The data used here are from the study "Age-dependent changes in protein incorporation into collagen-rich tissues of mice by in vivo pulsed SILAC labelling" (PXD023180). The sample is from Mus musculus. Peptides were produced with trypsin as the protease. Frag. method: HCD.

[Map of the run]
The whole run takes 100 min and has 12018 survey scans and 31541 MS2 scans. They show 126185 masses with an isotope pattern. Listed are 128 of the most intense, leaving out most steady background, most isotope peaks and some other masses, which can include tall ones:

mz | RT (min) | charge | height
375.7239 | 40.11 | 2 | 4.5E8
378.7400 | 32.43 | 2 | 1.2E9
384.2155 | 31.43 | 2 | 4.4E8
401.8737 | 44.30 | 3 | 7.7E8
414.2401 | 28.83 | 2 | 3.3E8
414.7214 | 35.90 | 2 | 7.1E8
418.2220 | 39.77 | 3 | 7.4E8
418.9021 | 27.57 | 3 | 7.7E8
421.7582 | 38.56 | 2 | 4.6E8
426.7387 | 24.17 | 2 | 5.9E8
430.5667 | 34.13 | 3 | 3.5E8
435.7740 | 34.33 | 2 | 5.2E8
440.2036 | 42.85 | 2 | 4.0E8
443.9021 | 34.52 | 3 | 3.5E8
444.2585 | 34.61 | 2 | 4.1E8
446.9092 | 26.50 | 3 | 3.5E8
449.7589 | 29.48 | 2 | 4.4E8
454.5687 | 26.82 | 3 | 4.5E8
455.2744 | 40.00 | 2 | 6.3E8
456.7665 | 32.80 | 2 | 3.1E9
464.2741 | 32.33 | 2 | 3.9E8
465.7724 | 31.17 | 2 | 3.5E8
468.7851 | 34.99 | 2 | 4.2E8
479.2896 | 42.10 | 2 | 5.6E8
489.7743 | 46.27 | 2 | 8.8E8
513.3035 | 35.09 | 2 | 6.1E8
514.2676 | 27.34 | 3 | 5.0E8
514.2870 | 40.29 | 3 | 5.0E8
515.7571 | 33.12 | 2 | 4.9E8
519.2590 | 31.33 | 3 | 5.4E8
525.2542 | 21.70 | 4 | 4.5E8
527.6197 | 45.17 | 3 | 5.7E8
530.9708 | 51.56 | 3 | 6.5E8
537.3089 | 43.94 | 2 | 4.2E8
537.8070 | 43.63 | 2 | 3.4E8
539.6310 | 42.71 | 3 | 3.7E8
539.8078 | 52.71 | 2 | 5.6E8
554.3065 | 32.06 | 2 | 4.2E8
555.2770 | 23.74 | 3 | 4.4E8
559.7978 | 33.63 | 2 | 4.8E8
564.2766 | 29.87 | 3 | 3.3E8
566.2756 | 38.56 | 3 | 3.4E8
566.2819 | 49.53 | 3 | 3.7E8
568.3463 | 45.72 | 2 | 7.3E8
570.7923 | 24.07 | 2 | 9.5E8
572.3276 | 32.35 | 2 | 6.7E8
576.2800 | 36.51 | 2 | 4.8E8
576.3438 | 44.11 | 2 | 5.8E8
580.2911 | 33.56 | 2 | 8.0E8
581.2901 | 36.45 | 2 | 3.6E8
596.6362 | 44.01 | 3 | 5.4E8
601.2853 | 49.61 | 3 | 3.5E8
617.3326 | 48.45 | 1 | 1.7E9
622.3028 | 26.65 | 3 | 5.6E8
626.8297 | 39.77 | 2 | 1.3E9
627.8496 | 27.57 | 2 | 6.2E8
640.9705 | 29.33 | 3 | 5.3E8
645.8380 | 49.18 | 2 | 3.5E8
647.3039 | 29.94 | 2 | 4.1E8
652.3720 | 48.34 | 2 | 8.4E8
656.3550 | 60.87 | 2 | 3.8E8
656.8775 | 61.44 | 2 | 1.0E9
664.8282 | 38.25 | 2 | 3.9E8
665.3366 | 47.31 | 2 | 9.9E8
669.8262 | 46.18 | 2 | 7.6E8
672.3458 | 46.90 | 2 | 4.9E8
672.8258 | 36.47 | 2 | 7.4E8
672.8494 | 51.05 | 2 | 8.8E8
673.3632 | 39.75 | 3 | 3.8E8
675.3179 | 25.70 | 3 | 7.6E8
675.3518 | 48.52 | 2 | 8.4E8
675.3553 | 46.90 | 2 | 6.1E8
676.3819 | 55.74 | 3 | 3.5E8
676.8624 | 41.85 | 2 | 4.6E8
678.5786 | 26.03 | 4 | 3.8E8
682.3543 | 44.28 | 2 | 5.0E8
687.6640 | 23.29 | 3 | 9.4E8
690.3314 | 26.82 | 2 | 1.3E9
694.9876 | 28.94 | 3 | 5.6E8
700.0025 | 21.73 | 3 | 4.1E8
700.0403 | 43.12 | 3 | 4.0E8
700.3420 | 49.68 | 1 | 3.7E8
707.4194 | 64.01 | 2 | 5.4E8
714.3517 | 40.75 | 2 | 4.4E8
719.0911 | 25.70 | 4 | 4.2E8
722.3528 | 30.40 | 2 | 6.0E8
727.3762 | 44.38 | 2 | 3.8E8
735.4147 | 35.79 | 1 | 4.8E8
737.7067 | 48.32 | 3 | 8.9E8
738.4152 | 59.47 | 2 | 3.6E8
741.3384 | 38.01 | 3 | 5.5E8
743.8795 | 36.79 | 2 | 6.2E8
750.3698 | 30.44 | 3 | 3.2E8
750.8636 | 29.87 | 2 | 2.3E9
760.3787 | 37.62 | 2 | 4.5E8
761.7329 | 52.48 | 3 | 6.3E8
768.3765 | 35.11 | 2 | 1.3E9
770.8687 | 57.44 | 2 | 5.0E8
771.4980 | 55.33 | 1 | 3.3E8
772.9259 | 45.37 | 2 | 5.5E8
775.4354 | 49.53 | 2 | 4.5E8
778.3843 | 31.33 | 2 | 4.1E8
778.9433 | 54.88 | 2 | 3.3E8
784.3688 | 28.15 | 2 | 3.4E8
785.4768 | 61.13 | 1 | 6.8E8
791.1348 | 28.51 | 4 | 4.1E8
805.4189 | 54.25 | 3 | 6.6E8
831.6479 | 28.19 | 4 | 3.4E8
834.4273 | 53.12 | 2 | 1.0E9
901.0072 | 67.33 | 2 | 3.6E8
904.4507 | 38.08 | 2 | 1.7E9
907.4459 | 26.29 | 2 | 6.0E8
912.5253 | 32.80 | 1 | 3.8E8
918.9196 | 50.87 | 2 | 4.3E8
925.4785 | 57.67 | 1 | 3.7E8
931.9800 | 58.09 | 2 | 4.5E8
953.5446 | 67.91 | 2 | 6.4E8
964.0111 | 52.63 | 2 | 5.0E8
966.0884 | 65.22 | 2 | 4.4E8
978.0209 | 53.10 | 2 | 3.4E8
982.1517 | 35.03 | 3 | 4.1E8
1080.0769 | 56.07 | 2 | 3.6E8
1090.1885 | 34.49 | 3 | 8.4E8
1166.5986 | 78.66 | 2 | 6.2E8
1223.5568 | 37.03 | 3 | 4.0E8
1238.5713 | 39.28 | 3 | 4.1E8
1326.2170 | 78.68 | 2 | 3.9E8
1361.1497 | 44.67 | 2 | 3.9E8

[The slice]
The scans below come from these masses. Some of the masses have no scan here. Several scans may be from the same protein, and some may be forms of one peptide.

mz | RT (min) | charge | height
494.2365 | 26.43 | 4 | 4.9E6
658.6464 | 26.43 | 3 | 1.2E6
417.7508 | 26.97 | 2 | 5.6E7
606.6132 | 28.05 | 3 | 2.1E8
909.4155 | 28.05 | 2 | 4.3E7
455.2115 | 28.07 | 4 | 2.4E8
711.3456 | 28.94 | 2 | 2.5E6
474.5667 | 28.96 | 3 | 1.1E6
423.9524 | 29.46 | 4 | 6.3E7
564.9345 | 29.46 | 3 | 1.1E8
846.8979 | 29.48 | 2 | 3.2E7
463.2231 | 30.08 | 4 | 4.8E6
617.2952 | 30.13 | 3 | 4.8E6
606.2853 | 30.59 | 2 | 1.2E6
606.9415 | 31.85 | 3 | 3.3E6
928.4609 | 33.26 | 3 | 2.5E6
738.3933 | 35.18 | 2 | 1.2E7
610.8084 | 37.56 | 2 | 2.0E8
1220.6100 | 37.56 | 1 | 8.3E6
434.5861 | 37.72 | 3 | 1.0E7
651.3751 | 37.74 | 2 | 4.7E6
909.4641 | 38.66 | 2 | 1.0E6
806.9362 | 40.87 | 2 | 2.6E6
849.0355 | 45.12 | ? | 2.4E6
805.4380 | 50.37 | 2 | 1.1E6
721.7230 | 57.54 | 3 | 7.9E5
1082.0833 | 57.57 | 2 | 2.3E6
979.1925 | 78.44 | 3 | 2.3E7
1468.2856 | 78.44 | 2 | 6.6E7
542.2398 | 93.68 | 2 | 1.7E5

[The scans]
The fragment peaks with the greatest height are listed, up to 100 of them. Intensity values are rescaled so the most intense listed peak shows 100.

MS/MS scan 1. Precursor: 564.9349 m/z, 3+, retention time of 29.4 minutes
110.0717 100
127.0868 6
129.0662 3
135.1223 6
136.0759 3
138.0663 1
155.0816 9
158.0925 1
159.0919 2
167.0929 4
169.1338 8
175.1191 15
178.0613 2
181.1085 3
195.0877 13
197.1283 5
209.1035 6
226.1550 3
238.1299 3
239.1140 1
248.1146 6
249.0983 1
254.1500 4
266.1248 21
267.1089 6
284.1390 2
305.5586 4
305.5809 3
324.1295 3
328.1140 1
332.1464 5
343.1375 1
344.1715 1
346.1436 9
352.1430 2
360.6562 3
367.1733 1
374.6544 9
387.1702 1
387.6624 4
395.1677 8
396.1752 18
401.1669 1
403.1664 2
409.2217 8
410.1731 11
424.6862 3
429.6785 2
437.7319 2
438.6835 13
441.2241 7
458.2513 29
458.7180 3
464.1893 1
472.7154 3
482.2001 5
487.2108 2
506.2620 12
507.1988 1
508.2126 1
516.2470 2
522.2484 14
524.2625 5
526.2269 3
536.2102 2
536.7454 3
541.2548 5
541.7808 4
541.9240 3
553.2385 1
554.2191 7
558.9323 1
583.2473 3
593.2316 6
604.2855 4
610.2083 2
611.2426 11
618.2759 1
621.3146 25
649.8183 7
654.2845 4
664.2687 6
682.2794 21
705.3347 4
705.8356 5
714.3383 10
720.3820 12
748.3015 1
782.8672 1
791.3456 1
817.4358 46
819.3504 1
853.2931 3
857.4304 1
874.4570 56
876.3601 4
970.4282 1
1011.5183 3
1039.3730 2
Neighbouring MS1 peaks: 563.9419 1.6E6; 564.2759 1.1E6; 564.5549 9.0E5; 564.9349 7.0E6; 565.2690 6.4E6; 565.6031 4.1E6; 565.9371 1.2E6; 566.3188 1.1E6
What each peak is:
175.1191,y1 +R
458.2513,y3 +PW
621.3146,y4 +Y
720.3820,y5 +V
817.4358,y6 +P
409.2217,y6++
874.4570,y7 +G
437.7319,y7++
1011.5183,y8 +H
506.2620,y8++
541.7808,y9++ +A
649.8183,y11++ +SE
714.3383,y12++ +E
782.8672,y13++ +H
522.2484,y13+++
541.2548,y14+++ +G
129.0662,b2 +AG
266.1248,b3 +H
395.1677,b4 +E
482.2001,b5 +S
611.2426,b6 +E
682.2794,b7 +A
410.1731,b8++ +H
876.3601,b9 +G
438.6835,b9++
487.2108,b10++ +P
536.7454,b11++ +V
618.2759,b12++ +Y
158.0925,y1-NH3
344.1715,y2-NH3
441.2241,y3-NH3
604.2855,y4-NH3
857.4304,y7-NH3
705.3347,y12-H2O++
248.1146,b3-H2O
464.1893,b5-H2O
593.2316,b6-H2O
664.2687,b7-H2O
401.1669,b8-H2O++
429.6785,b9-H2O++
238.1299,a3
367.1733,a4
583.2473,a6
654.2845,a7
558.9323,p-H2O+++
127.0868,internal GP-CO
155.0816,internal GP
167.0929,internal GH-CO
169.1338,internal PV-CO
181.1085,internal AH-CO
195.0877,internal GH
197.1283,internal PV
209.1035,internal AH
239.1140,internal HE-CO
249.0983,internal HE-H2O
254.1500,internal GPV
267.1089,internal HE
284.1390,internal PW
324.1295,internal GHE
110.0717,immonium H
136.0759,immonium Y
159.0919,immonium W
705.8356,y12-H2O++ isotope
Sequences that fit:
#1 AGHESEAHGPVYPWR | secure, 99%
Protein: Cartilage intermediate layer protein 2 (Cilp2, D3Z7H8)

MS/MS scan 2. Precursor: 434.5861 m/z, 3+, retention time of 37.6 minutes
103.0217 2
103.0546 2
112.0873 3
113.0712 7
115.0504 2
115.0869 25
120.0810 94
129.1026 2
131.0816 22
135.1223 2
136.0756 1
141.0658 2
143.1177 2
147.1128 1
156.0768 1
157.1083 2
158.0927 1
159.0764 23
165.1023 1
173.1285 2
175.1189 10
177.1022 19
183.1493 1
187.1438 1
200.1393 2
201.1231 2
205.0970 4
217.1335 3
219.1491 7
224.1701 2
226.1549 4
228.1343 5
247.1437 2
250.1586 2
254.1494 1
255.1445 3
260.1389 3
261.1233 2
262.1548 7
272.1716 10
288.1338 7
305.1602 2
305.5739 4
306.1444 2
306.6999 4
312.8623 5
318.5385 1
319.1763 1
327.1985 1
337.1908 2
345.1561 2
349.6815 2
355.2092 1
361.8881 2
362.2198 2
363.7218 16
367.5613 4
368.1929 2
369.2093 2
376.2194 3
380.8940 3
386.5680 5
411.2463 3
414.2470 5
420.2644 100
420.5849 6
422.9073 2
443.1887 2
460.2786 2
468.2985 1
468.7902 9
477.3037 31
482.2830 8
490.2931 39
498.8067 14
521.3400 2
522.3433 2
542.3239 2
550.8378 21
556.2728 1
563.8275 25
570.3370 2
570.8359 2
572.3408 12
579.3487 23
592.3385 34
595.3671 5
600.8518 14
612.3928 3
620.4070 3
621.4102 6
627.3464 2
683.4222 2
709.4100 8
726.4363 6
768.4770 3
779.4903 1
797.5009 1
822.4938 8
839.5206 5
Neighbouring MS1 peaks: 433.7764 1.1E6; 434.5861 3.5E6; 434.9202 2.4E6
What each peak is:
175.1189,y1 +R
272.1716,y2 +P
250.1586,y4++ +AR
612.3928,y5 +L
306.6999,y5++
726.4363,y6 +N
363.7218,y6++
839.5206,y7 +L
420.2644,y7++
498.8067,y8++ +R(+0.98)
572.3408,y9++ +F
600.8518,y10++ +G
159.0764,b2 +TG
306.1444,b3 +F
157.1083,y1-H2O
158.0927,y1-NH3
255.1445,y2-NH3
411.2463,y3-NH3
482.2830,y4-NH3
595.3671,y5-NH3
709.4100,y6-NH3
355.2092,y6-NH3++
822.4938,y7-NH3
490.2931,y8-NH3++
563.8275,y9-NH3++
592.3385,y10-NH3++
141.0658,b2-H2O
288.1338,b3-H2O
131.0816,a2
177.1022,internal GF-CO
200.1393,internal LN-CO
205.0970,internal GF
228.1343,internal LN
305.1602,internal FR(+0.98)
112.0873,immonium R-NH3
120.0810,immonium F
Sequences that fit:
#1 TGFR(+0.98)LNLARPR | secure, 99%
Protein: Cartilage intermediate layer protein 2 (Cilp2, D3Z7H8)

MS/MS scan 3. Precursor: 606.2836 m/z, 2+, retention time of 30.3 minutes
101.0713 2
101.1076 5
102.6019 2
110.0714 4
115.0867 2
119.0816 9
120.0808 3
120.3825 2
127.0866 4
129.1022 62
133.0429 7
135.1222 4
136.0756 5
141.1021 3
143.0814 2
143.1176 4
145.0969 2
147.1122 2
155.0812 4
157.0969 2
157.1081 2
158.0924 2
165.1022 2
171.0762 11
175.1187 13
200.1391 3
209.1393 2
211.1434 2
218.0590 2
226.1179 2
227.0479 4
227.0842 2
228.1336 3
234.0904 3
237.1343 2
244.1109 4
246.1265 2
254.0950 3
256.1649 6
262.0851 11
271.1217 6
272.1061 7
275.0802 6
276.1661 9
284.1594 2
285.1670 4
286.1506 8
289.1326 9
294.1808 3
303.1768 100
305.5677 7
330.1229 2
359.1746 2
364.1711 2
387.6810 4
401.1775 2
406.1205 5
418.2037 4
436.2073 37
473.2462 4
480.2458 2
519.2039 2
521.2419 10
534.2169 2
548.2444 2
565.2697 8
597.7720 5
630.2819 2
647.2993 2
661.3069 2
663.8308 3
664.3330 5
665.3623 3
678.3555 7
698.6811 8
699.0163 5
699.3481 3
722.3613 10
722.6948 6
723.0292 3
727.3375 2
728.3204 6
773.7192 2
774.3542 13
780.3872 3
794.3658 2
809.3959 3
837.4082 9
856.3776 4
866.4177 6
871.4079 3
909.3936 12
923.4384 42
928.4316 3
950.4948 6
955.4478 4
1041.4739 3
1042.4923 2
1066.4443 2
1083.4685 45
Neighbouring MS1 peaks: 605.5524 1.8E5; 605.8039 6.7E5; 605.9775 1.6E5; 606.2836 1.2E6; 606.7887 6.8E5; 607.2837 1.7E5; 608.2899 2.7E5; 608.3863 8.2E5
What each peak is:
175.1187,y1 +R
303.1768,y2 +Q
418.2037,y3 +D
565.2697,y4 +F
678.3555,y5 +L
809.3959,y6 +M
866.4177,y7 +G
923.4384,y8 +G
1083.4685,y9 +C(+57.02)
289.1326,b2 +KC(+57.02)
534.2169,b5 +GGM
647.2993,b6 +L
794.3658,b7 +F
909.3936,b8 +D
157.1081,y1-H2O
158.0924,y1-NH3
285.1670,y2-H2O
286.1506,y2-NH3
401.1775,y3-NH3
548.2444,y4-NH3
1066.4443,y9-NH3
271.1217,b2-H2O
272.1061,b2-NH3
101.1076,a1
597.7720,p-NH3++
218.0590,internal C(+57.02)G
275.0802,internal C(+57.02)GG
359.1746,internal GGML
406.1205,internal C(+57.02)GGM
101.0713,immonium Q
120.0808,immonium F
133.0429,immonium C(cam)
Sequences that fit:
#1 KC(+57.02)GGMLFDQR | probable, 90%
Protein: Cartilage intermediate layer protein 2 (Cilp2, D3Z7H8)

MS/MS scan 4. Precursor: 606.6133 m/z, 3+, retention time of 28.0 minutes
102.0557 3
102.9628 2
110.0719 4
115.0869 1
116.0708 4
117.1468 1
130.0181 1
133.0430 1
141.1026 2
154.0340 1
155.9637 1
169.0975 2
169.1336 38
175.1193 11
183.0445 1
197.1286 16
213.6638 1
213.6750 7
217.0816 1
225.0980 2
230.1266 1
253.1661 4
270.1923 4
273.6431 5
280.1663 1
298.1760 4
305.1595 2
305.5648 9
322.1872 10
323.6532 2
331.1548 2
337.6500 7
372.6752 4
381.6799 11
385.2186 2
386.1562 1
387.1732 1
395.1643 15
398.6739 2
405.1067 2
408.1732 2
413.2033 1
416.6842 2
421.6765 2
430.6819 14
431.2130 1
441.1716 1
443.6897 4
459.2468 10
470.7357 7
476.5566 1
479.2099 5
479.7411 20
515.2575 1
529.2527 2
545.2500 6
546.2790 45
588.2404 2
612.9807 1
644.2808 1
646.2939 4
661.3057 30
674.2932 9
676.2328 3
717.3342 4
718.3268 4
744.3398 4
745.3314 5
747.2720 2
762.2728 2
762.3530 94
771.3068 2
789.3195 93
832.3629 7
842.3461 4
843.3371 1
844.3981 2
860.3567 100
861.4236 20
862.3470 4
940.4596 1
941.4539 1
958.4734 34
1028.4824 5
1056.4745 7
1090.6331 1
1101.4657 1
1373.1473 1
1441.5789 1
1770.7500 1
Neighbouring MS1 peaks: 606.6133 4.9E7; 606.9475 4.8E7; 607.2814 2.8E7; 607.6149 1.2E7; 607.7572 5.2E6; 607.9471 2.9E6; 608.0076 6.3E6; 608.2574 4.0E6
What each peak is:
175.1193,y1 +R
322.1872,y2 +F
459.2468,y3 +H
230.1266,y3++
546.2790,y4 +S
273.6431,y4++
661.3057,y5 +D
331.1548,y5++
762.3530,y6 +T
381.6799,y6++
861.4236,y7 +V
431.2130,y7++
958.4734,y8 +P
479.7411,y8++
515.2575,y9++ +A
270.1923,b2 +LR
385.2186,b3 +D
545.2500,b4 +C(+57.02)
674.2932,b5 +E
337.6500,b5++
789.3195,b6 +D
395.1643,b6++
860.3567,b7 +A
430.6819,b7++
479.2099,b8++ +P
1056.4745,b9 +V
305.1595,y2-NH3
529.2527,y4-NH3
644.2808,y5-NH3
744.3398,y6-H2O
745.3314,y6-NH3
372.6752,y6-H2O++
844.3981,y7-NH3
940.4596,y8-H2O
941.4539,y8-NH3
470.7357,y8-H2O++
253.1661,b2-NH3
771.3068,b6-H2O
386.1562,b6-H2O++
842.3461,b7-H2O
843.3371,b7-NH3
421.6765,b7-H2O++
646.2939,a5
832.3629,a7
1028.4824,a9
141.1026,internal AP-CO
169.0975,internal AP
169.1336,internal PV-CO
197.1286,internal PV
217.0816,internal TD
225.0980,internal SH
280.1663,internal PVT-H2O
298.1760,internal PVT
405.1067,internal DC(+57.02)E
413.2033,internal PVTD
441.1716,internal TDSH
102.0557,immonium E
110.0719,immonium H
133.0430,immonium C(cam)
Sequences that fit:
#1 LRDC(+57.02)EDAPVTDSHFR | secure, 99%
Protein: Cartilage intermediate layer protein 2 (Cilp2, D3Z7H8)

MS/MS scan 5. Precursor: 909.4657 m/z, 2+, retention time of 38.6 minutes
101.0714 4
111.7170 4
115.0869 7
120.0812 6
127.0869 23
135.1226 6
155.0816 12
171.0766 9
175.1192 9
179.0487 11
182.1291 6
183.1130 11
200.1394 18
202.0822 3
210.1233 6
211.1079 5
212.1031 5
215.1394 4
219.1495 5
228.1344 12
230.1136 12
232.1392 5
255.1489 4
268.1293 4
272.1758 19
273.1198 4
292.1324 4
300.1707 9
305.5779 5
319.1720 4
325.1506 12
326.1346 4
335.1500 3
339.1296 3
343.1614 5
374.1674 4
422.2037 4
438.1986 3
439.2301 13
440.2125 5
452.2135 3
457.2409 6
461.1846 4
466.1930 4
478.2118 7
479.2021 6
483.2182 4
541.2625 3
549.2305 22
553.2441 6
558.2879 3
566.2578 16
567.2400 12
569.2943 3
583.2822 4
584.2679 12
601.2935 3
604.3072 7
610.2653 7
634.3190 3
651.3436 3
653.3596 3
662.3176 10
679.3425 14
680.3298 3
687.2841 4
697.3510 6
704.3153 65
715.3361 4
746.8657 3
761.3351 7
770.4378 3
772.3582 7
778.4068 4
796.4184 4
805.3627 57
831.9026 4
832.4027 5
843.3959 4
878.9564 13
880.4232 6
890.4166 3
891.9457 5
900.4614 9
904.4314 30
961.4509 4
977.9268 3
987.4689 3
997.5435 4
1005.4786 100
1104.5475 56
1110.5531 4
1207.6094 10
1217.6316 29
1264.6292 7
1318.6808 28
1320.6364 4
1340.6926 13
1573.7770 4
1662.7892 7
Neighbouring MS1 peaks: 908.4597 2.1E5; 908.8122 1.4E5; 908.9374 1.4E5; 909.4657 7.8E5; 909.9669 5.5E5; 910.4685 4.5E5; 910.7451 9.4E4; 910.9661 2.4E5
What each peak is:
175.1192,y1 +R
335.1500,y2 +C(+57.02)
479.2021,y4 +GS
704.3153,y6 +PQ
805.3627,y7 +T
904.4314,y8 +V
1005.4786,y9 +T
1104.5475,y10 +V
1217.6316,y11 +L
1318.6808,y12 +T
228.1344,b2 +QV
343.1614,b3 +D
601.2935,b5 +R(+0.98)T
687.2841,y6-NH3
987.4689,y9-H2O
1573.7770,y14-NH3
210.1233,b2-H2O
211.1079,b2-NH3
325.1506,b3-H2O
326.1346,b3-NH3
483.2182,b4-NH3
583.2822,b5-H2O
584.2679,b5-NH3
697.3510,b6-NH3
796.4184,b7-NH3
101.0714,a1
200.1394,a2
900.4614,p-H2O++
215.1394,internal TL
273.1198,internal DR(+0.98)
374.1674,internal DR(+0.98)T
Sequences that fit:
#1 QVDR(+0.98)TLVTVTPQGSC(+57.02)R | favoured, 75%
Protein: Cartilage intermediate layer protein 2 (Cilp2, D3Z7H8), if the peptide is right

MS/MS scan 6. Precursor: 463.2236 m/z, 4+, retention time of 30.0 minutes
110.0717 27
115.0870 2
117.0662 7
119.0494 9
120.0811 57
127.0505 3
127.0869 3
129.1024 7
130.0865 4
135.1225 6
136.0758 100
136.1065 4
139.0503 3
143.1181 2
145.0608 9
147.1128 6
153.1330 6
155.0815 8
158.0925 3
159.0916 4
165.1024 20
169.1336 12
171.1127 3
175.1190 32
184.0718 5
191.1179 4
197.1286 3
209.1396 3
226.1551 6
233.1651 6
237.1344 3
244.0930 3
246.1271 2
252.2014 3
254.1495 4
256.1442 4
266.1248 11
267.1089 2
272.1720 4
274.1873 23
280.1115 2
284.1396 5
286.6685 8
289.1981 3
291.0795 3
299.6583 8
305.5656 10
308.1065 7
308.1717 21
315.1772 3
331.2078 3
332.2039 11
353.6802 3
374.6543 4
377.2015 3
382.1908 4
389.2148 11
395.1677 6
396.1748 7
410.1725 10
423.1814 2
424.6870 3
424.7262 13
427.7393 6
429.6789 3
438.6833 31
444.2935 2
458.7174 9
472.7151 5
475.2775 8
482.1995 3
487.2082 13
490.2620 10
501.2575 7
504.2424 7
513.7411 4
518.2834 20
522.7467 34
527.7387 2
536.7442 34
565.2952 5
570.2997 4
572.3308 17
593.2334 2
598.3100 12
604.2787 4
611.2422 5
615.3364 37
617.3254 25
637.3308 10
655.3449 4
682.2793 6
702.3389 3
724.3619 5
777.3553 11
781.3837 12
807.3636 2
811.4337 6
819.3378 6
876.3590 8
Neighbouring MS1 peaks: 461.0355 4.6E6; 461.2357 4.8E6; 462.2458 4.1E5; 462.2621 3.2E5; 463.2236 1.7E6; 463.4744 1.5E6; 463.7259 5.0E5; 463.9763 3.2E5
Compared with scan 1, the neutral mass is about 157.08 Da heavier. The peaks in common include that scan's b6, b7, b8++, b9, b9++, b10++, b11++ and y1. Moved by the same mass: scan 1's y3 to 615.3364 (y4 here).
What each peak is:
175.1190,y1 +R
332.2039,y2 +R(+0.98)
518.2834,y3 +W
615.3364,y4 +P
308.1717,y4++
266.1248,b3 +AGH
395.1677,b4 +E
482.1995,b5 +S
611.2422,b6 +E
682.2793,b7 +A
819.3378,b8 +H
410.1725,b8++
876.3590,b9 +G
438.6833,b9++
487.2082,b10++ +P
536.7442,b11++ +V
158.0925,y1-NH3
315.1772,y2-NH3
501.2575,y3-NH3
598.3100,y4-NH3
299.6583,y4-NH3++
593.2334,b6-H2O
429.6789,b9-H2O++
527.7387,b11-H2O++
458.7174,p-H2O++++
127.0869,internal GP-CO
155.0815,internal GP
169.1336,internal PV-CO
197.1286,internal PV
254.1495,internal GPV
256.1442,internal PW-CO
267.1089,internal HE
284.1396,internal PW
604.2787,internal YPWR(+0.98)
110.0717,immonium H
136.0758,immonium Y
159.0916,immonium W
Sequences that fit:
#1 AGHESEAHGPVYPWR(+0.98)R | probable, 90%
Protein: Cartilage intermediate layer protein 2 (Cilp2, D3Z7H8)

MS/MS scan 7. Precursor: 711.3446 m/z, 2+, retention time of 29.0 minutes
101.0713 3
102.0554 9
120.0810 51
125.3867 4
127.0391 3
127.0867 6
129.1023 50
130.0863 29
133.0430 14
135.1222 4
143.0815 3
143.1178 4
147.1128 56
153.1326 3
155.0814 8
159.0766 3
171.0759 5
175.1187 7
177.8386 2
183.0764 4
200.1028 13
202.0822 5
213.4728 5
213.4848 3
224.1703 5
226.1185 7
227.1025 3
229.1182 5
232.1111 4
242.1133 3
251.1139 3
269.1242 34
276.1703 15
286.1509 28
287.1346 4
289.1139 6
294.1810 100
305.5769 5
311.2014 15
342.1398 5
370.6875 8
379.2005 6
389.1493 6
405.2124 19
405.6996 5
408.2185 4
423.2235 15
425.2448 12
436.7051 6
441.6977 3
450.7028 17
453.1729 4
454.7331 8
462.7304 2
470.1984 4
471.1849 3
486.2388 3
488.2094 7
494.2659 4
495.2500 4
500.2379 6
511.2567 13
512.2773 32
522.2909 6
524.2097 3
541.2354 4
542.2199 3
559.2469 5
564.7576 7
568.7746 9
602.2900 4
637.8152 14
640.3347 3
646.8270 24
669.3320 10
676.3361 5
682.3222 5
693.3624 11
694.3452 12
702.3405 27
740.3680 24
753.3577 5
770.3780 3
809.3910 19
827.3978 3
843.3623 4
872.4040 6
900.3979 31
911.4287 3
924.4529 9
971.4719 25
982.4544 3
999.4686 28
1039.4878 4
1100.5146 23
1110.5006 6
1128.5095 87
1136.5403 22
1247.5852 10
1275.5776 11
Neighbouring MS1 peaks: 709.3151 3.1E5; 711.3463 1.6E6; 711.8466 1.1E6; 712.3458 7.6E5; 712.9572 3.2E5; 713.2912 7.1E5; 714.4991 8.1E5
What each peak is:
147.1128,y1 +K
294.1810,y2 +F
423.2235,y3 +E
522.2909,y4 +V
682.3222,y5 +C(+57.02)
753.3577,y6 +A
911.4287,y8 +SA
1039.4878,y10 +GA
1136.5403,y11 +P
568.7746,y11++
646.8270,y12++ +R
286.1509,b2 +ER
511.2567,b5 +PGA
669.3320,b7 +SA
740.3680,b8 +A
370.6875,b8++
900.3979,b9 +C(+57.02)
450.7028,b9++
999.4686,b10 +V
500.2379,b10++
1128.5095,b11 +E
564.7576,b11++
1275.5776,b12 +F
129.1023,y1-H2O
130.0863,y1-NH3
276.1703,y2-H2O
405.2124,y3-H2O
637.8152,y12-H2O++
269.1242,b2-NH3
441.6977,b9-H2O++
1110.5006,b11-H2O
102.0554,a1
872.4040,a9
971.4719,a10
1100.5146,a11
1247.5852,a12
702.3405,p-H2O++
127.0867,internal PG-CO
143.0815,internal AA
155.0814,internal PG
159.0766,internal AS
226.1185,internal PGA
229.1182,internal VE
287.1346,internal GASA
389.1493,internal C(+57.02)VE
120.0810,immonium F
133.0430,immonium C(cam)
Sequences that fit:
#1 ERPGASAAC(+57.02)VEFK | secure, 99%
Protein: Cartilage intermediate layer protein 2 (Cilp2, D3Z7H8)

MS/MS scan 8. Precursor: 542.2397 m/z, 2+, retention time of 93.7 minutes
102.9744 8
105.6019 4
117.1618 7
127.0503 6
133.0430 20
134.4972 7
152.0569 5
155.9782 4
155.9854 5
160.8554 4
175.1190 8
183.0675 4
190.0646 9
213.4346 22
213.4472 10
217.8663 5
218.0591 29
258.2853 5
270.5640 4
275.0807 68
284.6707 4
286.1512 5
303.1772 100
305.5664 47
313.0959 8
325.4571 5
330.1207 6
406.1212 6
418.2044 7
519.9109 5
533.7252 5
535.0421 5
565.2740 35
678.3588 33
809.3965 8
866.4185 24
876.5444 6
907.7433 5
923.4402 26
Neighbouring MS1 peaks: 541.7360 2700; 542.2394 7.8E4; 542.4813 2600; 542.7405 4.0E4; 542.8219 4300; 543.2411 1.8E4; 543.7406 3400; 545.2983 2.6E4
Against scan 3, the neutral mass is about 128.09 Da lighter. Shared peaks include that scan's y1, y2, y3, y4, y5, y6, y7 and y8. Shifted by that mass: scan 3's b5 to 406.1212 (b4 here).
What each peak is:
175.1190,y1 +R
303.1772,y2 +Q
418.2044,y3 +D
565.2740,y4 +F
678.3588,y5 +L
809.3965,y6 +M
866.4185,y7 +G
923.4402,y8 +G
218.0591,b2 +C(+57.02)G
275.0807,b3 +G
406.1212,b4 +M
286.1512,y2-NH3
133.0430,a1
190.0646,a2
533.7252,p-NH3++
Sequences that fit:
#1 C(+57.02)GGMLFDQR | secure, 99%
Protein: Cartilage intermediate layer protein 2 (Cilp2, D3Z7H8)

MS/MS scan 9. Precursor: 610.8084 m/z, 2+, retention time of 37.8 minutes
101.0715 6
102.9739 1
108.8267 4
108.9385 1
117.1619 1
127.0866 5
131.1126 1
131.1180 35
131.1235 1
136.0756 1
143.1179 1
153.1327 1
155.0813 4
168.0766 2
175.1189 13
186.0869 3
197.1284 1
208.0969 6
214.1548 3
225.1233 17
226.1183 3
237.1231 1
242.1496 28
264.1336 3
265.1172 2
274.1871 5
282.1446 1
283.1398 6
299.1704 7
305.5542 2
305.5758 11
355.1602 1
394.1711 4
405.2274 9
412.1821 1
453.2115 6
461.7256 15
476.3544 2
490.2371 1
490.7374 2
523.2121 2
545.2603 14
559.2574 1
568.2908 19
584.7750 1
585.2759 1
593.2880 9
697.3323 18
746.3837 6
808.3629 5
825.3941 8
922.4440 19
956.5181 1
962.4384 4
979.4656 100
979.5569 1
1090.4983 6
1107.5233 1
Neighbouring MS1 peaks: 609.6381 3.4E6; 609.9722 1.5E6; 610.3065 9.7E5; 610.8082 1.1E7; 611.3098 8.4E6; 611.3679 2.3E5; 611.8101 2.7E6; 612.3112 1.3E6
What each peak is:
175.1189,y1 +R
274.1871,y2 +V
405.2274,y3 +M
568.2908,y4 +Y
697.3323,y5 +E
825.3941,y6 +Q
922.4440,y7 +P
461.7256,y7++
979.4656,y8 +G
490.2371,y8++
1107.5233,y9 +Q
242.1496,b2 +LQ
299.1704,b3 +G
808.3629,y6-NH3
453.2115,y7-NH3++
962.4384,y8-NH3
1090.4983,y9-NH3
545.2603,y9-H2O++
225.1233,b2-NH3
282.1446,b3-NH3
214.1548,a2
127.0866,internal GP-CO
155.0813,internal GP
186.0869,internal QG
226.1183,internal PQ
283.1398,internal QGP
355.1602,internal PQE
412.1821,internal GPQE
101.0715,immonium Q
136.0756,immonium Y
490.7374,y8++ isotope
Sequences that fit:
#1 LQGPQEYMVR | secure, 99%
Protein: Cartilage intermediate layer protein 2 (Cilp2, D3Z7H8)

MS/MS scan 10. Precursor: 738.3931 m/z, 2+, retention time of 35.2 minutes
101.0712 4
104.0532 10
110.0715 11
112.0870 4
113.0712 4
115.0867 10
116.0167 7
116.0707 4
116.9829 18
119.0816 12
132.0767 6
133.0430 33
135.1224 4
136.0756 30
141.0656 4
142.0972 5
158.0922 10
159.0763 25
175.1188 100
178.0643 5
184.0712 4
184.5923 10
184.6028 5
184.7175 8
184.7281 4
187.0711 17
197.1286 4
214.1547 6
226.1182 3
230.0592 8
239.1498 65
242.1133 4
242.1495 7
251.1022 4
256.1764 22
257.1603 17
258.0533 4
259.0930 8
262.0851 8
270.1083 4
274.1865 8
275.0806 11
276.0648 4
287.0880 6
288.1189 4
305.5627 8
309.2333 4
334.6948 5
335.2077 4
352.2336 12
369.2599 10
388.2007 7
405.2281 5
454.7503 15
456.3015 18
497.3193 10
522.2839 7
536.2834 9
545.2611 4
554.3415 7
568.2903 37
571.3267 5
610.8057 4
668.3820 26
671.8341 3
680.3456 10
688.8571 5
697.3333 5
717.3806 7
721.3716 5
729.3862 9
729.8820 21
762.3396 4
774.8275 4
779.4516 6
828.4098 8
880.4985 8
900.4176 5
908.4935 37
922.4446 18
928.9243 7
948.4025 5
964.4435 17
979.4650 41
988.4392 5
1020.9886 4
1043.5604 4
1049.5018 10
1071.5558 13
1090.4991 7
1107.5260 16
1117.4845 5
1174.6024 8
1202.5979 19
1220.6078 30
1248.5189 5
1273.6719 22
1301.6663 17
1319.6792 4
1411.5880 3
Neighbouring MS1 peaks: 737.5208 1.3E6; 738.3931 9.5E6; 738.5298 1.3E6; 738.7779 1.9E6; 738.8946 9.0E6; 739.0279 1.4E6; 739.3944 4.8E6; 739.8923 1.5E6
Against scan 9, the neutral mass is about 255.17 Da heavier. Recurring here: scan 9's y1, y2, y3, y4, y5, y7, y8 and y9. Shifted by that mass: scan 9's b2 to 497.3193 (b4 here), b3 to 554.3415 (b5 here).
What each peak is:
175.1188,y1 +R
274.1865,y2 +V
405.2281,y3 +M
568.2903,y4 +Y
697.3333,y5 +E
922.4446,y7 +PQ
979.4650,y8 +G
1107.5260,y9 +Q
1220.6078,y10 +L
610.8057,y10++
688.8571,y11++ +R
256.1764,b2 +VR
369.2599,b3 +L
497.3193,b4 +Q
554.3415,b5 +G
779.4516,b7 +PQ
908.4935,b8 +E
454.7503,b8++
1071.5558,b9 +Y
536.2834,b9++
1202.5979,b10 +M
1301.6663,b11 +V
158.0922,y1-NH3
257.1603,y2-NH3
388.2007,y3-NH3
1090.4991,y9-NH3
545.2611,y9-H2O++
680.3456,y11-NH3++
239.1498,b2-NH3
352.2336,b3-NH3
880.4985,a8
1043.5604,a9
1174.6024,a10
1273.6719,a11
729.3862,p-H2O++
729.8820,p-NH3++
214.1547,internal LQ-CO
226.1182,internal PQ
242.1495,internal LQ
101.0712,immonium Q
104.0532,immonium M
112.0870,immonium R-NH3
136.0756,immonium Y
Sequences that fit:
#1 VRLQGPQEYMVR | secure, 99%
Protein: Cartilage intermediate layer protein 2 (Cilp2, D3Z7H8)

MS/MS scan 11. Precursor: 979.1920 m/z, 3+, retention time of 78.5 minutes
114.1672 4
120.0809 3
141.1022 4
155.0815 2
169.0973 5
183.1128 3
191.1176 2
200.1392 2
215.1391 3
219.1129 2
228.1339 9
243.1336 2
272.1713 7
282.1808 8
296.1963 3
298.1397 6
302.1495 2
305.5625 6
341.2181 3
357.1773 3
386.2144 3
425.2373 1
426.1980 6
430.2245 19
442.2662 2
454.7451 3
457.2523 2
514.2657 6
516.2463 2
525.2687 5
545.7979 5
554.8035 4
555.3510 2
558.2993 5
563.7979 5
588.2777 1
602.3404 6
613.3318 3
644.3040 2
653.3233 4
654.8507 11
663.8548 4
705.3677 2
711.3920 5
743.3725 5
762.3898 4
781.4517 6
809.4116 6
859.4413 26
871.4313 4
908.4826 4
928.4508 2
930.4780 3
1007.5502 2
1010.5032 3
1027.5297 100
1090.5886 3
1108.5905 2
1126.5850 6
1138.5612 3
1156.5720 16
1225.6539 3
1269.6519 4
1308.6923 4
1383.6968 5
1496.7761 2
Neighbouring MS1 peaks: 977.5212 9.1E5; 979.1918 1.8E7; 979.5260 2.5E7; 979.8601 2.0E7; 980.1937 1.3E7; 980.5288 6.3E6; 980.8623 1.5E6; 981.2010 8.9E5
What each peak is:
272.1713,y2 +PR
386.2144,y3 +N
457.2523,y4 +A
558.2993,y5 +T
705.3677,y6 +F
762.3898,y7 +G
859.4413,y8 +P
430.2245,y8++
930.4780,y9 +A
514.2657,y10++ +P
1156.5720,y11 +E
1269.6519,y12 +L
1383.6968,y13 +N
1496.7761,y14 +L
219.1129,b2 +FA
516.2463,b5 +PAE
644.3040,b6 +Q
743.3725,b7 +V
871.4313,b8 +Q
928.4508,b9 +G
1027.5297,b10 +V
1126.5850,b11 +V
1225.6539,b12 +V
1138.5612,y11-H2O
1010.5032,b10-NH3
1308.6923,b13-H2O
191.1176,a2
141.1022,internal AP-CO
155.0815,internal PG
169.0973,internal AP
200.1392,internal QV-CO
215.1391,internal TL
228.1339,internal QV
243.1336,internal LE
298.1397,internal PAE
302.1495,internal PGF
341.2181,internal LLN
357.1773,internal EQV
426.1980,internal PAEQ
442.2662,internal TLLN
525.2687,internal PAEQV
588.2777,internal PGFTAN
653.3233,internal PAEQVQ
120.0809,immonium F
Sequences that fit:
#1 FAPAEQVQGVVVTLLNLEPAPGFTANPR | secure, 99%
Protein: Cartilage intermediate layer protein 2 (Cilp2, D3Z7H8)

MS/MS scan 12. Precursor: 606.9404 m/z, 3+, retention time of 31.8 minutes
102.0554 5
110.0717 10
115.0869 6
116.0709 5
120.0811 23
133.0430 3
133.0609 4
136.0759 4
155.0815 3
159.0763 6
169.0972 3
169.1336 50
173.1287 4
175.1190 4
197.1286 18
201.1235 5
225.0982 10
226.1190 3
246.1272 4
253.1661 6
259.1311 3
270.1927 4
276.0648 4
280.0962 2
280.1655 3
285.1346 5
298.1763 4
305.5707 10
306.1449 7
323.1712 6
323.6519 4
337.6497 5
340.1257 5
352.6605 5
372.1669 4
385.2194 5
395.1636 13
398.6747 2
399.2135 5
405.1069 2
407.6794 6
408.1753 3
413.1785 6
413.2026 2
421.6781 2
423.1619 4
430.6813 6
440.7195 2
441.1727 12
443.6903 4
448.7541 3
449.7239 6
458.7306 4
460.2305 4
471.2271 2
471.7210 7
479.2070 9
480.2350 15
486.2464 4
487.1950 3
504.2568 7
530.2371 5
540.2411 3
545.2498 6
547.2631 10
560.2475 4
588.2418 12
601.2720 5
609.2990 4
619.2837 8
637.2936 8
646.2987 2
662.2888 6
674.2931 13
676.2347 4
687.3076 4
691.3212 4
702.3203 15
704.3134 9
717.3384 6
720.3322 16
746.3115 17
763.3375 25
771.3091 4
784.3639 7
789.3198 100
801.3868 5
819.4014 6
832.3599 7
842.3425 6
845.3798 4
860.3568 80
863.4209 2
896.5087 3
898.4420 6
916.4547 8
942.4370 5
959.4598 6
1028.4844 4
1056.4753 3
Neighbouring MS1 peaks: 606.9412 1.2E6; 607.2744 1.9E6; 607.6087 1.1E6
Compared with scan 4, this peptide measures about 0.98 Da heavier. The peaks in common include scan 4's b5, b5++, b6, b6++, b7, b7++, b8++ and b9. Shifted by that mass: scan 4's y2 to 323.1712, y3 to 460.2305, y4 to 547.2631, y5 to 662.2888, y6 to 763.3375.
What each peak is:
323.1712,y2 +FR(+0.98)
460.2305,y3 +H
547.2631,y4 +S
662.2888,y5 +D
763.3375,y6 +T
959.4598,y8 +PV
480.2350,y8++
270.1927,b2 +LR
385.2194,b3 +D
545.2498,b4 +C(+57.02)
674.2931,b5 +E
337.6497,b5++
789.3198,b6 +D
395.1636,b6++
860.3568,b7 +A
430.6813,b7++
479.2070,b8++ +P
1056.4753,b9 +V
159.0763,y1-NH3
306.1449,y2-NH3
530.2371,y4-NH3
746.3115,y6-NH3
845.3798,y7-NH3
942.4370,y8-NH3
471.2271,y8-H2O++
471.7210,y8-NH3++
253.1661,b2-NH3
771.3091,b6-H2O
842.3425,b7-H2O
421.6781,b7-H2O++
646.2987,a5
832.3599,a7
1028.4844,a9
169.0972,internal AP
169.1336,internal PV-CO
173.1287,internal VT-CO
197.1286,internal PV
201.1235,internal VT
225.0982,internal SH
276.0648,internal DC(+57.02)
280.1655,internal PVT-H2O
285.1346,internal HF
298.1763,internal PVT
340.1257,internal DSH
372.1669,internal SHF
405.1069,internal DC(+57.02)E
413.2026,internal PVTD
441.1727,internal TDSH
487.1950,internal DSHF
637.2936,internal PVTDSH
102.0554,immonium E
110.0717,immonium H
120.0811,immonium F
133.0430,immonium C(cam)
Sequences that fit:
#1 LRDC(+57.02)EDAPVTDSHFR(+0.98) | probable, 90%
Protein: Cartilage intermediate layer protein 2 (Cilp2, D3Z7H8)

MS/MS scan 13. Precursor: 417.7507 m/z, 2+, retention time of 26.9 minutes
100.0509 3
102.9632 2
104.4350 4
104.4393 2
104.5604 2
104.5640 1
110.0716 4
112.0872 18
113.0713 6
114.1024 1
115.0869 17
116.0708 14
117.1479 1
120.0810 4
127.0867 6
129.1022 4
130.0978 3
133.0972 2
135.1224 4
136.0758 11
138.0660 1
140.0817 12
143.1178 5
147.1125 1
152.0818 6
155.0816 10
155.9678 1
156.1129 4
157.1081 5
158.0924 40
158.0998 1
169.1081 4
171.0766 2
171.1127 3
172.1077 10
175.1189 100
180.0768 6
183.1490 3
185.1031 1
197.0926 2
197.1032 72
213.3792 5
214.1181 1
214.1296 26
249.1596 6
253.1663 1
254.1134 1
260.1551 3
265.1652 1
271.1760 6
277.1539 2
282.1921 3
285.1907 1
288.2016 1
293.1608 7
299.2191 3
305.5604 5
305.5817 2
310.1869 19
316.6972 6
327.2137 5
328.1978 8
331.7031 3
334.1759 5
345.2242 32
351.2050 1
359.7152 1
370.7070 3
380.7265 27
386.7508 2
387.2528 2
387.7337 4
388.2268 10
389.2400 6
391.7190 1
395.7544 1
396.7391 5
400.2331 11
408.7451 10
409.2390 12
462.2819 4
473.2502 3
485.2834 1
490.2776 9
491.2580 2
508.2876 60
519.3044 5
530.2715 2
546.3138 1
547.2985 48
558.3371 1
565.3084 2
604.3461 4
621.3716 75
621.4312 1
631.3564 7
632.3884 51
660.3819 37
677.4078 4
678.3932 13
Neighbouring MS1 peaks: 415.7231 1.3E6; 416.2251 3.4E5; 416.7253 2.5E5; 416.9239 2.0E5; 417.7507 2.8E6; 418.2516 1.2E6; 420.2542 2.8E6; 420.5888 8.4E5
What each peak is:
175.1189,y1 +R
288.2016,y2 +L
345.2242,y3 +G
508.2876,y4 +Y
621.3716,y5 +L
389.2400,y6++ +R
214.1296,b2 +GR
327.2137,b3 +L
490.2776,b4 +Y
547.2985,b5 +G
660.3819,b6 +L
157.1081,y1-H2O
158.0924,y1-NH3
271.1760,y2-NH3
328.1978,y3-NH3
491.2580,y4-NH3
604.3461,y5-NH3
380.7265,y6-NH3++
197.1032,b2-NH3
310.1869,b3-NH3
473.2502,b4-NH3
530.2715,b5-NH3
299.2191,a3
462.2819,a4
519.3044,a5
632.3884,a6
408.7451,p-H2O++
409.2390,p-NH3++
143.1178,internal GL-CO
171.1127,internal GL
249.1596,internal LY-CO
277.1539,internal LY
334.1759,internal LYG
112.0872,immonium R-NH3
136.0758,immonium Y
Sequences that fit:
#1 GRLYGLR | secure, 99%
Protein: Cartilage intermediate layer protein 2 (Cilp2, D3Z7H8)

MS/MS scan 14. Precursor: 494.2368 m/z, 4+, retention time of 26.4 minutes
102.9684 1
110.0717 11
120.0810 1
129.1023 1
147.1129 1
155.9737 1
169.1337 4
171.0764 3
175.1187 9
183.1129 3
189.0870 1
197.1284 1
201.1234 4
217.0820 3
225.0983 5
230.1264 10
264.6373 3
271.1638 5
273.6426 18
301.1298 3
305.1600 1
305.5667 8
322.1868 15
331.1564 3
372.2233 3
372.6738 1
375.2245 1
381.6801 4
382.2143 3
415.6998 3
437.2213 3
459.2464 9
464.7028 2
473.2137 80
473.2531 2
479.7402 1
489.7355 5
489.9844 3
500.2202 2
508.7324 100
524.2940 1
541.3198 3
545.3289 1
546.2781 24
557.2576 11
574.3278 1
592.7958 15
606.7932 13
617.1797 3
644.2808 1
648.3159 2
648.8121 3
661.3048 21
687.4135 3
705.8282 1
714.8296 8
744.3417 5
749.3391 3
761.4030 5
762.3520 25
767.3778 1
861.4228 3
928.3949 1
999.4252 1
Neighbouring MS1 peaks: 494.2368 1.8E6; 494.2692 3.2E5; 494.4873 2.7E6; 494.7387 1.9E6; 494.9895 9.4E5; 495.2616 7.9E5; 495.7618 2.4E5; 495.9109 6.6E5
Relative to scan 4, this peptide measures about 156.10 Da heavier. The peaks in common include that scan's y4, y4++, y5, y5++, y6, y6++, y7 and y8++. Shifted by that mass, divided by the ion's charge: scan 4's b3 to 541.3198 (b4 here), b5++ to 415.6998 (b6++ here), b6++ to 473.2137 (b7++ here), b7++ to 508.7324 (b8++ here), b8++ to 557.2576 (b9++ here).
What each peak is:
175.1187,y1 +R
322.1868,y2 +F
459.2464,y3 +H
230.1264,y3++
546.2781,y4 +S
273.6426,y4++
661.3048,y5 +D
331.1564,y5++
762.3520,y6 +T
381.6801,y6++
861.4228,y7 +V
479.7402,y8++ +P
541.3198,b4
271.1638,b4++
415.6998,b6++ +C(+57.02)E
473.2137,b7++ +D
508.7324,b8++ +A
557.2576,b9++ +P
606.7932,b10++ +V
714.8296,b12++ +TD
305.1600,y2-NH3
264.6373,y4-H2O++
644.2808,y5-NH3
744.3417,y6-H2O
372.6738,y6-H2O++
524.2940,b4-NH3
928.3949,b7-NH3
464.7028,b7-NH3++
999.4252,b8-NH3
500.2202,b8-NH3++
648.3159,b11-H2O++
705.8282,b12-H2O++
749.3391,b13-H2O++
489.7355,p-H2O++++
489.9844,p-NH3++++
169.1337,internal PV-CO
183.1129,internal VT-H2O
189.0870,internal TD-CO
197.1284,internal PV
201.1234,internal VT
217.0820,internal TD
225.0983,internal SH
110.0717,immonium H
120.0810,immonium F
648.8121,b11-H2O++ isotope
Sequences that fit:
#1 RLRDC(+57.02)EDAPVTDSHFR | secure, 99%
Protein: Cartilage intermediate layer protein 2 (Cilp2, D3Z7H8)

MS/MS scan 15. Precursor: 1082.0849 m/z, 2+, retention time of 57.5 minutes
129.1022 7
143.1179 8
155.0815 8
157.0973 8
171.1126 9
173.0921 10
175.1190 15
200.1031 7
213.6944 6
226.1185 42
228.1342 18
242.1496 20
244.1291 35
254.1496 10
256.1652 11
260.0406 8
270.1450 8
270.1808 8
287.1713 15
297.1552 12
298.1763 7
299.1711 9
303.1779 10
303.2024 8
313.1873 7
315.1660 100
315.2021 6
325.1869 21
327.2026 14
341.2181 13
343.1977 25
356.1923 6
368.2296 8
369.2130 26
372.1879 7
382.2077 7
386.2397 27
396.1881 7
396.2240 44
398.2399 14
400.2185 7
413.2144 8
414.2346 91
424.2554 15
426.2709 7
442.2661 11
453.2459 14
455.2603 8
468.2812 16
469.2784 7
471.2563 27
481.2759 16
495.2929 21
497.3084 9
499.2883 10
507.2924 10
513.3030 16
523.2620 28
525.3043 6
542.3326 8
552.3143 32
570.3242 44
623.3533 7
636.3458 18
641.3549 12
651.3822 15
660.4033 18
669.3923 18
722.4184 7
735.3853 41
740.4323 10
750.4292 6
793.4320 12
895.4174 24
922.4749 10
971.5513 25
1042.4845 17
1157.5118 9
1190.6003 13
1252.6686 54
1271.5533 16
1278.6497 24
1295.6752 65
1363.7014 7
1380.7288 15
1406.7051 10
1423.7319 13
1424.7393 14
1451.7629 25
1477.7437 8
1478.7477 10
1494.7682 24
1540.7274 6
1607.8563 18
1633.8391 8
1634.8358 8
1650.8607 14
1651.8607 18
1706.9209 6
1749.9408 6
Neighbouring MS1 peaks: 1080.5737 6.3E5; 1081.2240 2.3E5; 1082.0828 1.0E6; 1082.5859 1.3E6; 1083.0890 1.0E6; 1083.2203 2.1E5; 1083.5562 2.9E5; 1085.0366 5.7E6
What each peak is:
175.1190,y1 +R
303.1779,y2 +Q
523.2620,y4 +GY
636.3458,y5 +L
793.4320,y6 +R(+0.98)
922.4749,y7 +E
1295.6752,y10 +PYL
1423.7319,y11 +Q
1494.7682,y12 +A
1650.8607,y14 +GV
1749.9408,y15 +V
173.0921,b2 +AT
244.1291,b3 +A
315.1660,b4 +A
414.2346,b5 +V
513.3030,b6 +V
570.3242,b7 +G
669.3923,b8 +V
740.4323,b9 +A
1278.6497,y10-NH3
1406.7051,y11-NH3
1477.7437,y12-NH3
1633.8391,y14-NH3
155.0815,b2-H2O
226.1185,b3-H2O
297.1552,b4-H2O
396.2240,b5-H2O
495.2929,b6-H2O
552.3143,b7-H2O
651.3822,b8-H2O
722.4184,b9-H2O
287.1713,a4
386.2397,a5
542.3326,a7
129.1022,internal VG-CO
143.1179,internal AV-CO
157.0973,internal VG
171.1126,internal AV
200.1031,internal AQ
228.1342,internal GVA
242.1496,internal AAV
256.1652,internal VVG
270.1808,internal AVV
299.1711,internal VAQ
327.2026,internal AVVG
341.2181,internal AAVV
343.1977,internal TAAV
356.1923,internal GVAQ
382.2077,internal LER(+0.98)-H2O
400.2185,internal LER(+0.98)
1424.7393,y11 isotope
1478.7477,y12-NH3 isotope
1634.8358,y14-NH3 isotope
1651.8607,y14 isotope
Sequences that fit:
#1 ATAAVVGVAQPYLER(+0.98)LGYQR | probable, 90%
Protein: Cartilage intermediate layer protein 2 (Cilp2, D3Z7H8)

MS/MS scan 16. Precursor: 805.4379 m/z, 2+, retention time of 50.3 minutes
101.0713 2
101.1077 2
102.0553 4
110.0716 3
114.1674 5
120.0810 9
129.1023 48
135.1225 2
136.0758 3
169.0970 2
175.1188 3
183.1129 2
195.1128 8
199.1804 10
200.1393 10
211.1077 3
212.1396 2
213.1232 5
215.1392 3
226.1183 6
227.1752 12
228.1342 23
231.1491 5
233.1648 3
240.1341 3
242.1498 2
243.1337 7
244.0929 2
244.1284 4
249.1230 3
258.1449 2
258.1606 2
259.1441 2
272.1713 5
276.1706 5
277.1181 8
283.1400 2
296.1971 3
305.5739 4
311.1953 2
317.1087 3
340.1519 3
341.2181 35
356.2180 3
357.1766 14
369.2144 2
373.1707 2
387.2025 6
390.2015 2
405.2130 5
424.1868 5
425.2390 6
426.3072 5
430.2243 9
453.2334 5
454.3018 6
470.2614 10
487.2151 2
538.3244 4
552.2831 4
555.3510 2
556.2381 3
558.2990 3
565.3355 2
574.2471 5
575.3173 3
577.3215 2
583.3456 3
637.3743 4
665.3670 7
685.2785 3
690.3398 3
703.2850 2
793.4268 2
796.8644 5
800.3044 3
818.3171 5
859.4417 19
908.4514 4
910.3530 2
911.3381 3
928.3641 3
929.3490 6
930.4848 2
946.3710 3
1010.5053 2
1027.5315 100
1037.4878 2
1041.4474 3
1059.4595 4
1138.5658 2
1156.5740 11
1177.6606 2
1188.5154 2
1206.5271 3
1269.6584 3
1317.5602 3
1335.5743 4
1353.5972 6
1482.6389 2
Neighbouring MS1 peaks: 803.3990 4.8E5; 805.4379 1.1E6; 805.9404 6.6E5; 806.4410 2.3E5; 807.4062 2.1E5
Relative to scan 11, the neutral mass is about 1325.69 Da lighter. Recurring here: that scan's y2, y5, y8, y8++, y9, y11 and y12.
What each peak is:
175.1188,y1 +R
272.1713,y2 +P
558.2990,y5 +TAN
859.4417,y8 +PGF
430.2243,y8++
930.4848,y9 +A
1027.5315,y10 +P
1156.5740,y11 +E
1269.6584,y12 +L
227.1752,b2 +LL
341.2181,b3 +N
454.3018,b4 +L
583.3456,b5 +E
1010.5053,y10-NH3
1138.5658,y11-H2O
565.3355,b5-H2O
199.1804,a2
426.3072,a4
555.3510,a5
226.1183,internal APG
283.1400,internal ANP
357.1766,internal NLE
470.2614,internal LNLE
102.0553,immonium E
120.0810,immonium F
Sequences that fit:
#1 LLNLEPAPGFTANPR | secure, 99%
Protein: Cartilage intermediate layer protein 2 (Cilp2, D3Z7H8)

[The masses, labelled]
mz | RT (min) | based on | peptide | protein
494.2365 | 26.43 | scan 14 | RLRDC(+57.02)EDAPVTDSHFR | Cilp2
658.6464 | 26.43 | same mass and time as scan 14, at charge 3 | RLRDC(+57.02)EDAPVTDSHFR | Cilp2
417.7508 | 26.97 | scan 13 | GRLYGLR | Cilp2
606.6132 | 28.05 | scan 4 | LRDC(+57.02)EDAPVTDSHFR | Cilp2
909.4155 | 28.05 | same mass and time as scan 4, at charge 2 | LRDC(+57.02)EDAPVTDSHFR | Cilp2
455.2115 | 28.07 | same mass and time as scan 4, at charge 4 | LRDC(+57.02)EDAPVTDSHFR | Cilp2
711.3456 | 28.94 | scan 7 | ERPGASAAC(+57.02)VEFK | Cilp2
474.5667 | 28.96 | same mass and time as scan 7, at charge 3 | ERPGASAAC(+57.02)VEFK | Cilp2
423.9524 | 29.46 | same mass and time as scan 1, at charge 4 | AGHESEAHGPVYPWR | Cilp2
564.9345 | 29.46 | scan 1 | AGHESEAHGPVYPWR | Cilp2
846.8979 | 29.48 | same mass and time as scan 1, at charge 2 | AGHESEAHGPVYPWR | Cilp2
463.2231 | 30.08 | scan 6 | AGHESEAHGPVYPWR(+0.98)R | Cilp2
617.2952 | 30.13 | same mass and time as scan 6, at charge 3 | AGHESEAHGPVYPWR(+0.98)R | Cilp2
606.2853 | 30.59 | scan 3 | KC(+57.02)GGMLFDQR | Cilp2
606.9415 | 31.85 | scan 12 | LRDC(+57.02)EDAPVTDSHFR(+0.98) | Cilp2
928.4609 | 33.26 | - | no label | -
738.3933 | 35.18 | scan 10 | VRLQGPQEYMVR | Cilp2
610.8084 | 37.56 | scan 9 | LQGPQEYMVR | Cilp2
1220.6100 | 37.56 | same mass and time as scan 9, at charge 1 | LQGPQEYMVR | Cilp2
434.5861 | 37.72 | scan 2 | TGFR(+0.98)LNLARPR | Cilp2
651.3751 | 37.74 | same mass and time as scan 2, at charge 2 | TGFR(+0.98)LNLARPR | Cilp2
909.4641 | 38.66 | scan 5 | QVDR(+0.98)TLVTVTPQGSC(+57.02)R (uncertain) | Cilp2, if the peptide is right
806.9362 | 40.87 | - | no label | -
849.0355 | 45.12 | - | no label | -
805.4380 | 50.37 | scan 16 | LLNLEPAPGFTANPR | Cilp2
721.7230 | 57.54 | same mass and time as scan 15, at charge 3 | ATAAVVGVAQPYLER(+0.98)LGYQR | Cilp2
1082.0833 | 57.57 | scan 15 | ATAAVVGVAQPYLER(+0.98)LGYQR | Cilp2
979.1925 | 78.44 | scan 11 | FAPAEQVQGVVVTLLNLEPAPGFTANPR | Cilp2
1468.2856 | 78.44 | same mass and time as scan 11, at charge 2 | FAPAEQVQGVVVTLLNLEPAPGFTANPR | Cilp2
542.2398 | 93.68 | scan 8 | C(+57.02)GGMLFDQR | Cilp2

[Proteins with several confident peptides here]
- Scans 1, 2, 3, 4, 6, 7, 8, 9, 10, 11, 12, 13, 14, 15 and 16: 14 peptides of Cartilage intermediate layer protein 2 (Cilp2, D3Z7H8). These scans cover residues 755-782, 833-852, 863-904, 949-960, 973-979 and 988-1009 of its 1162 residues. Scan 5 may belong here too.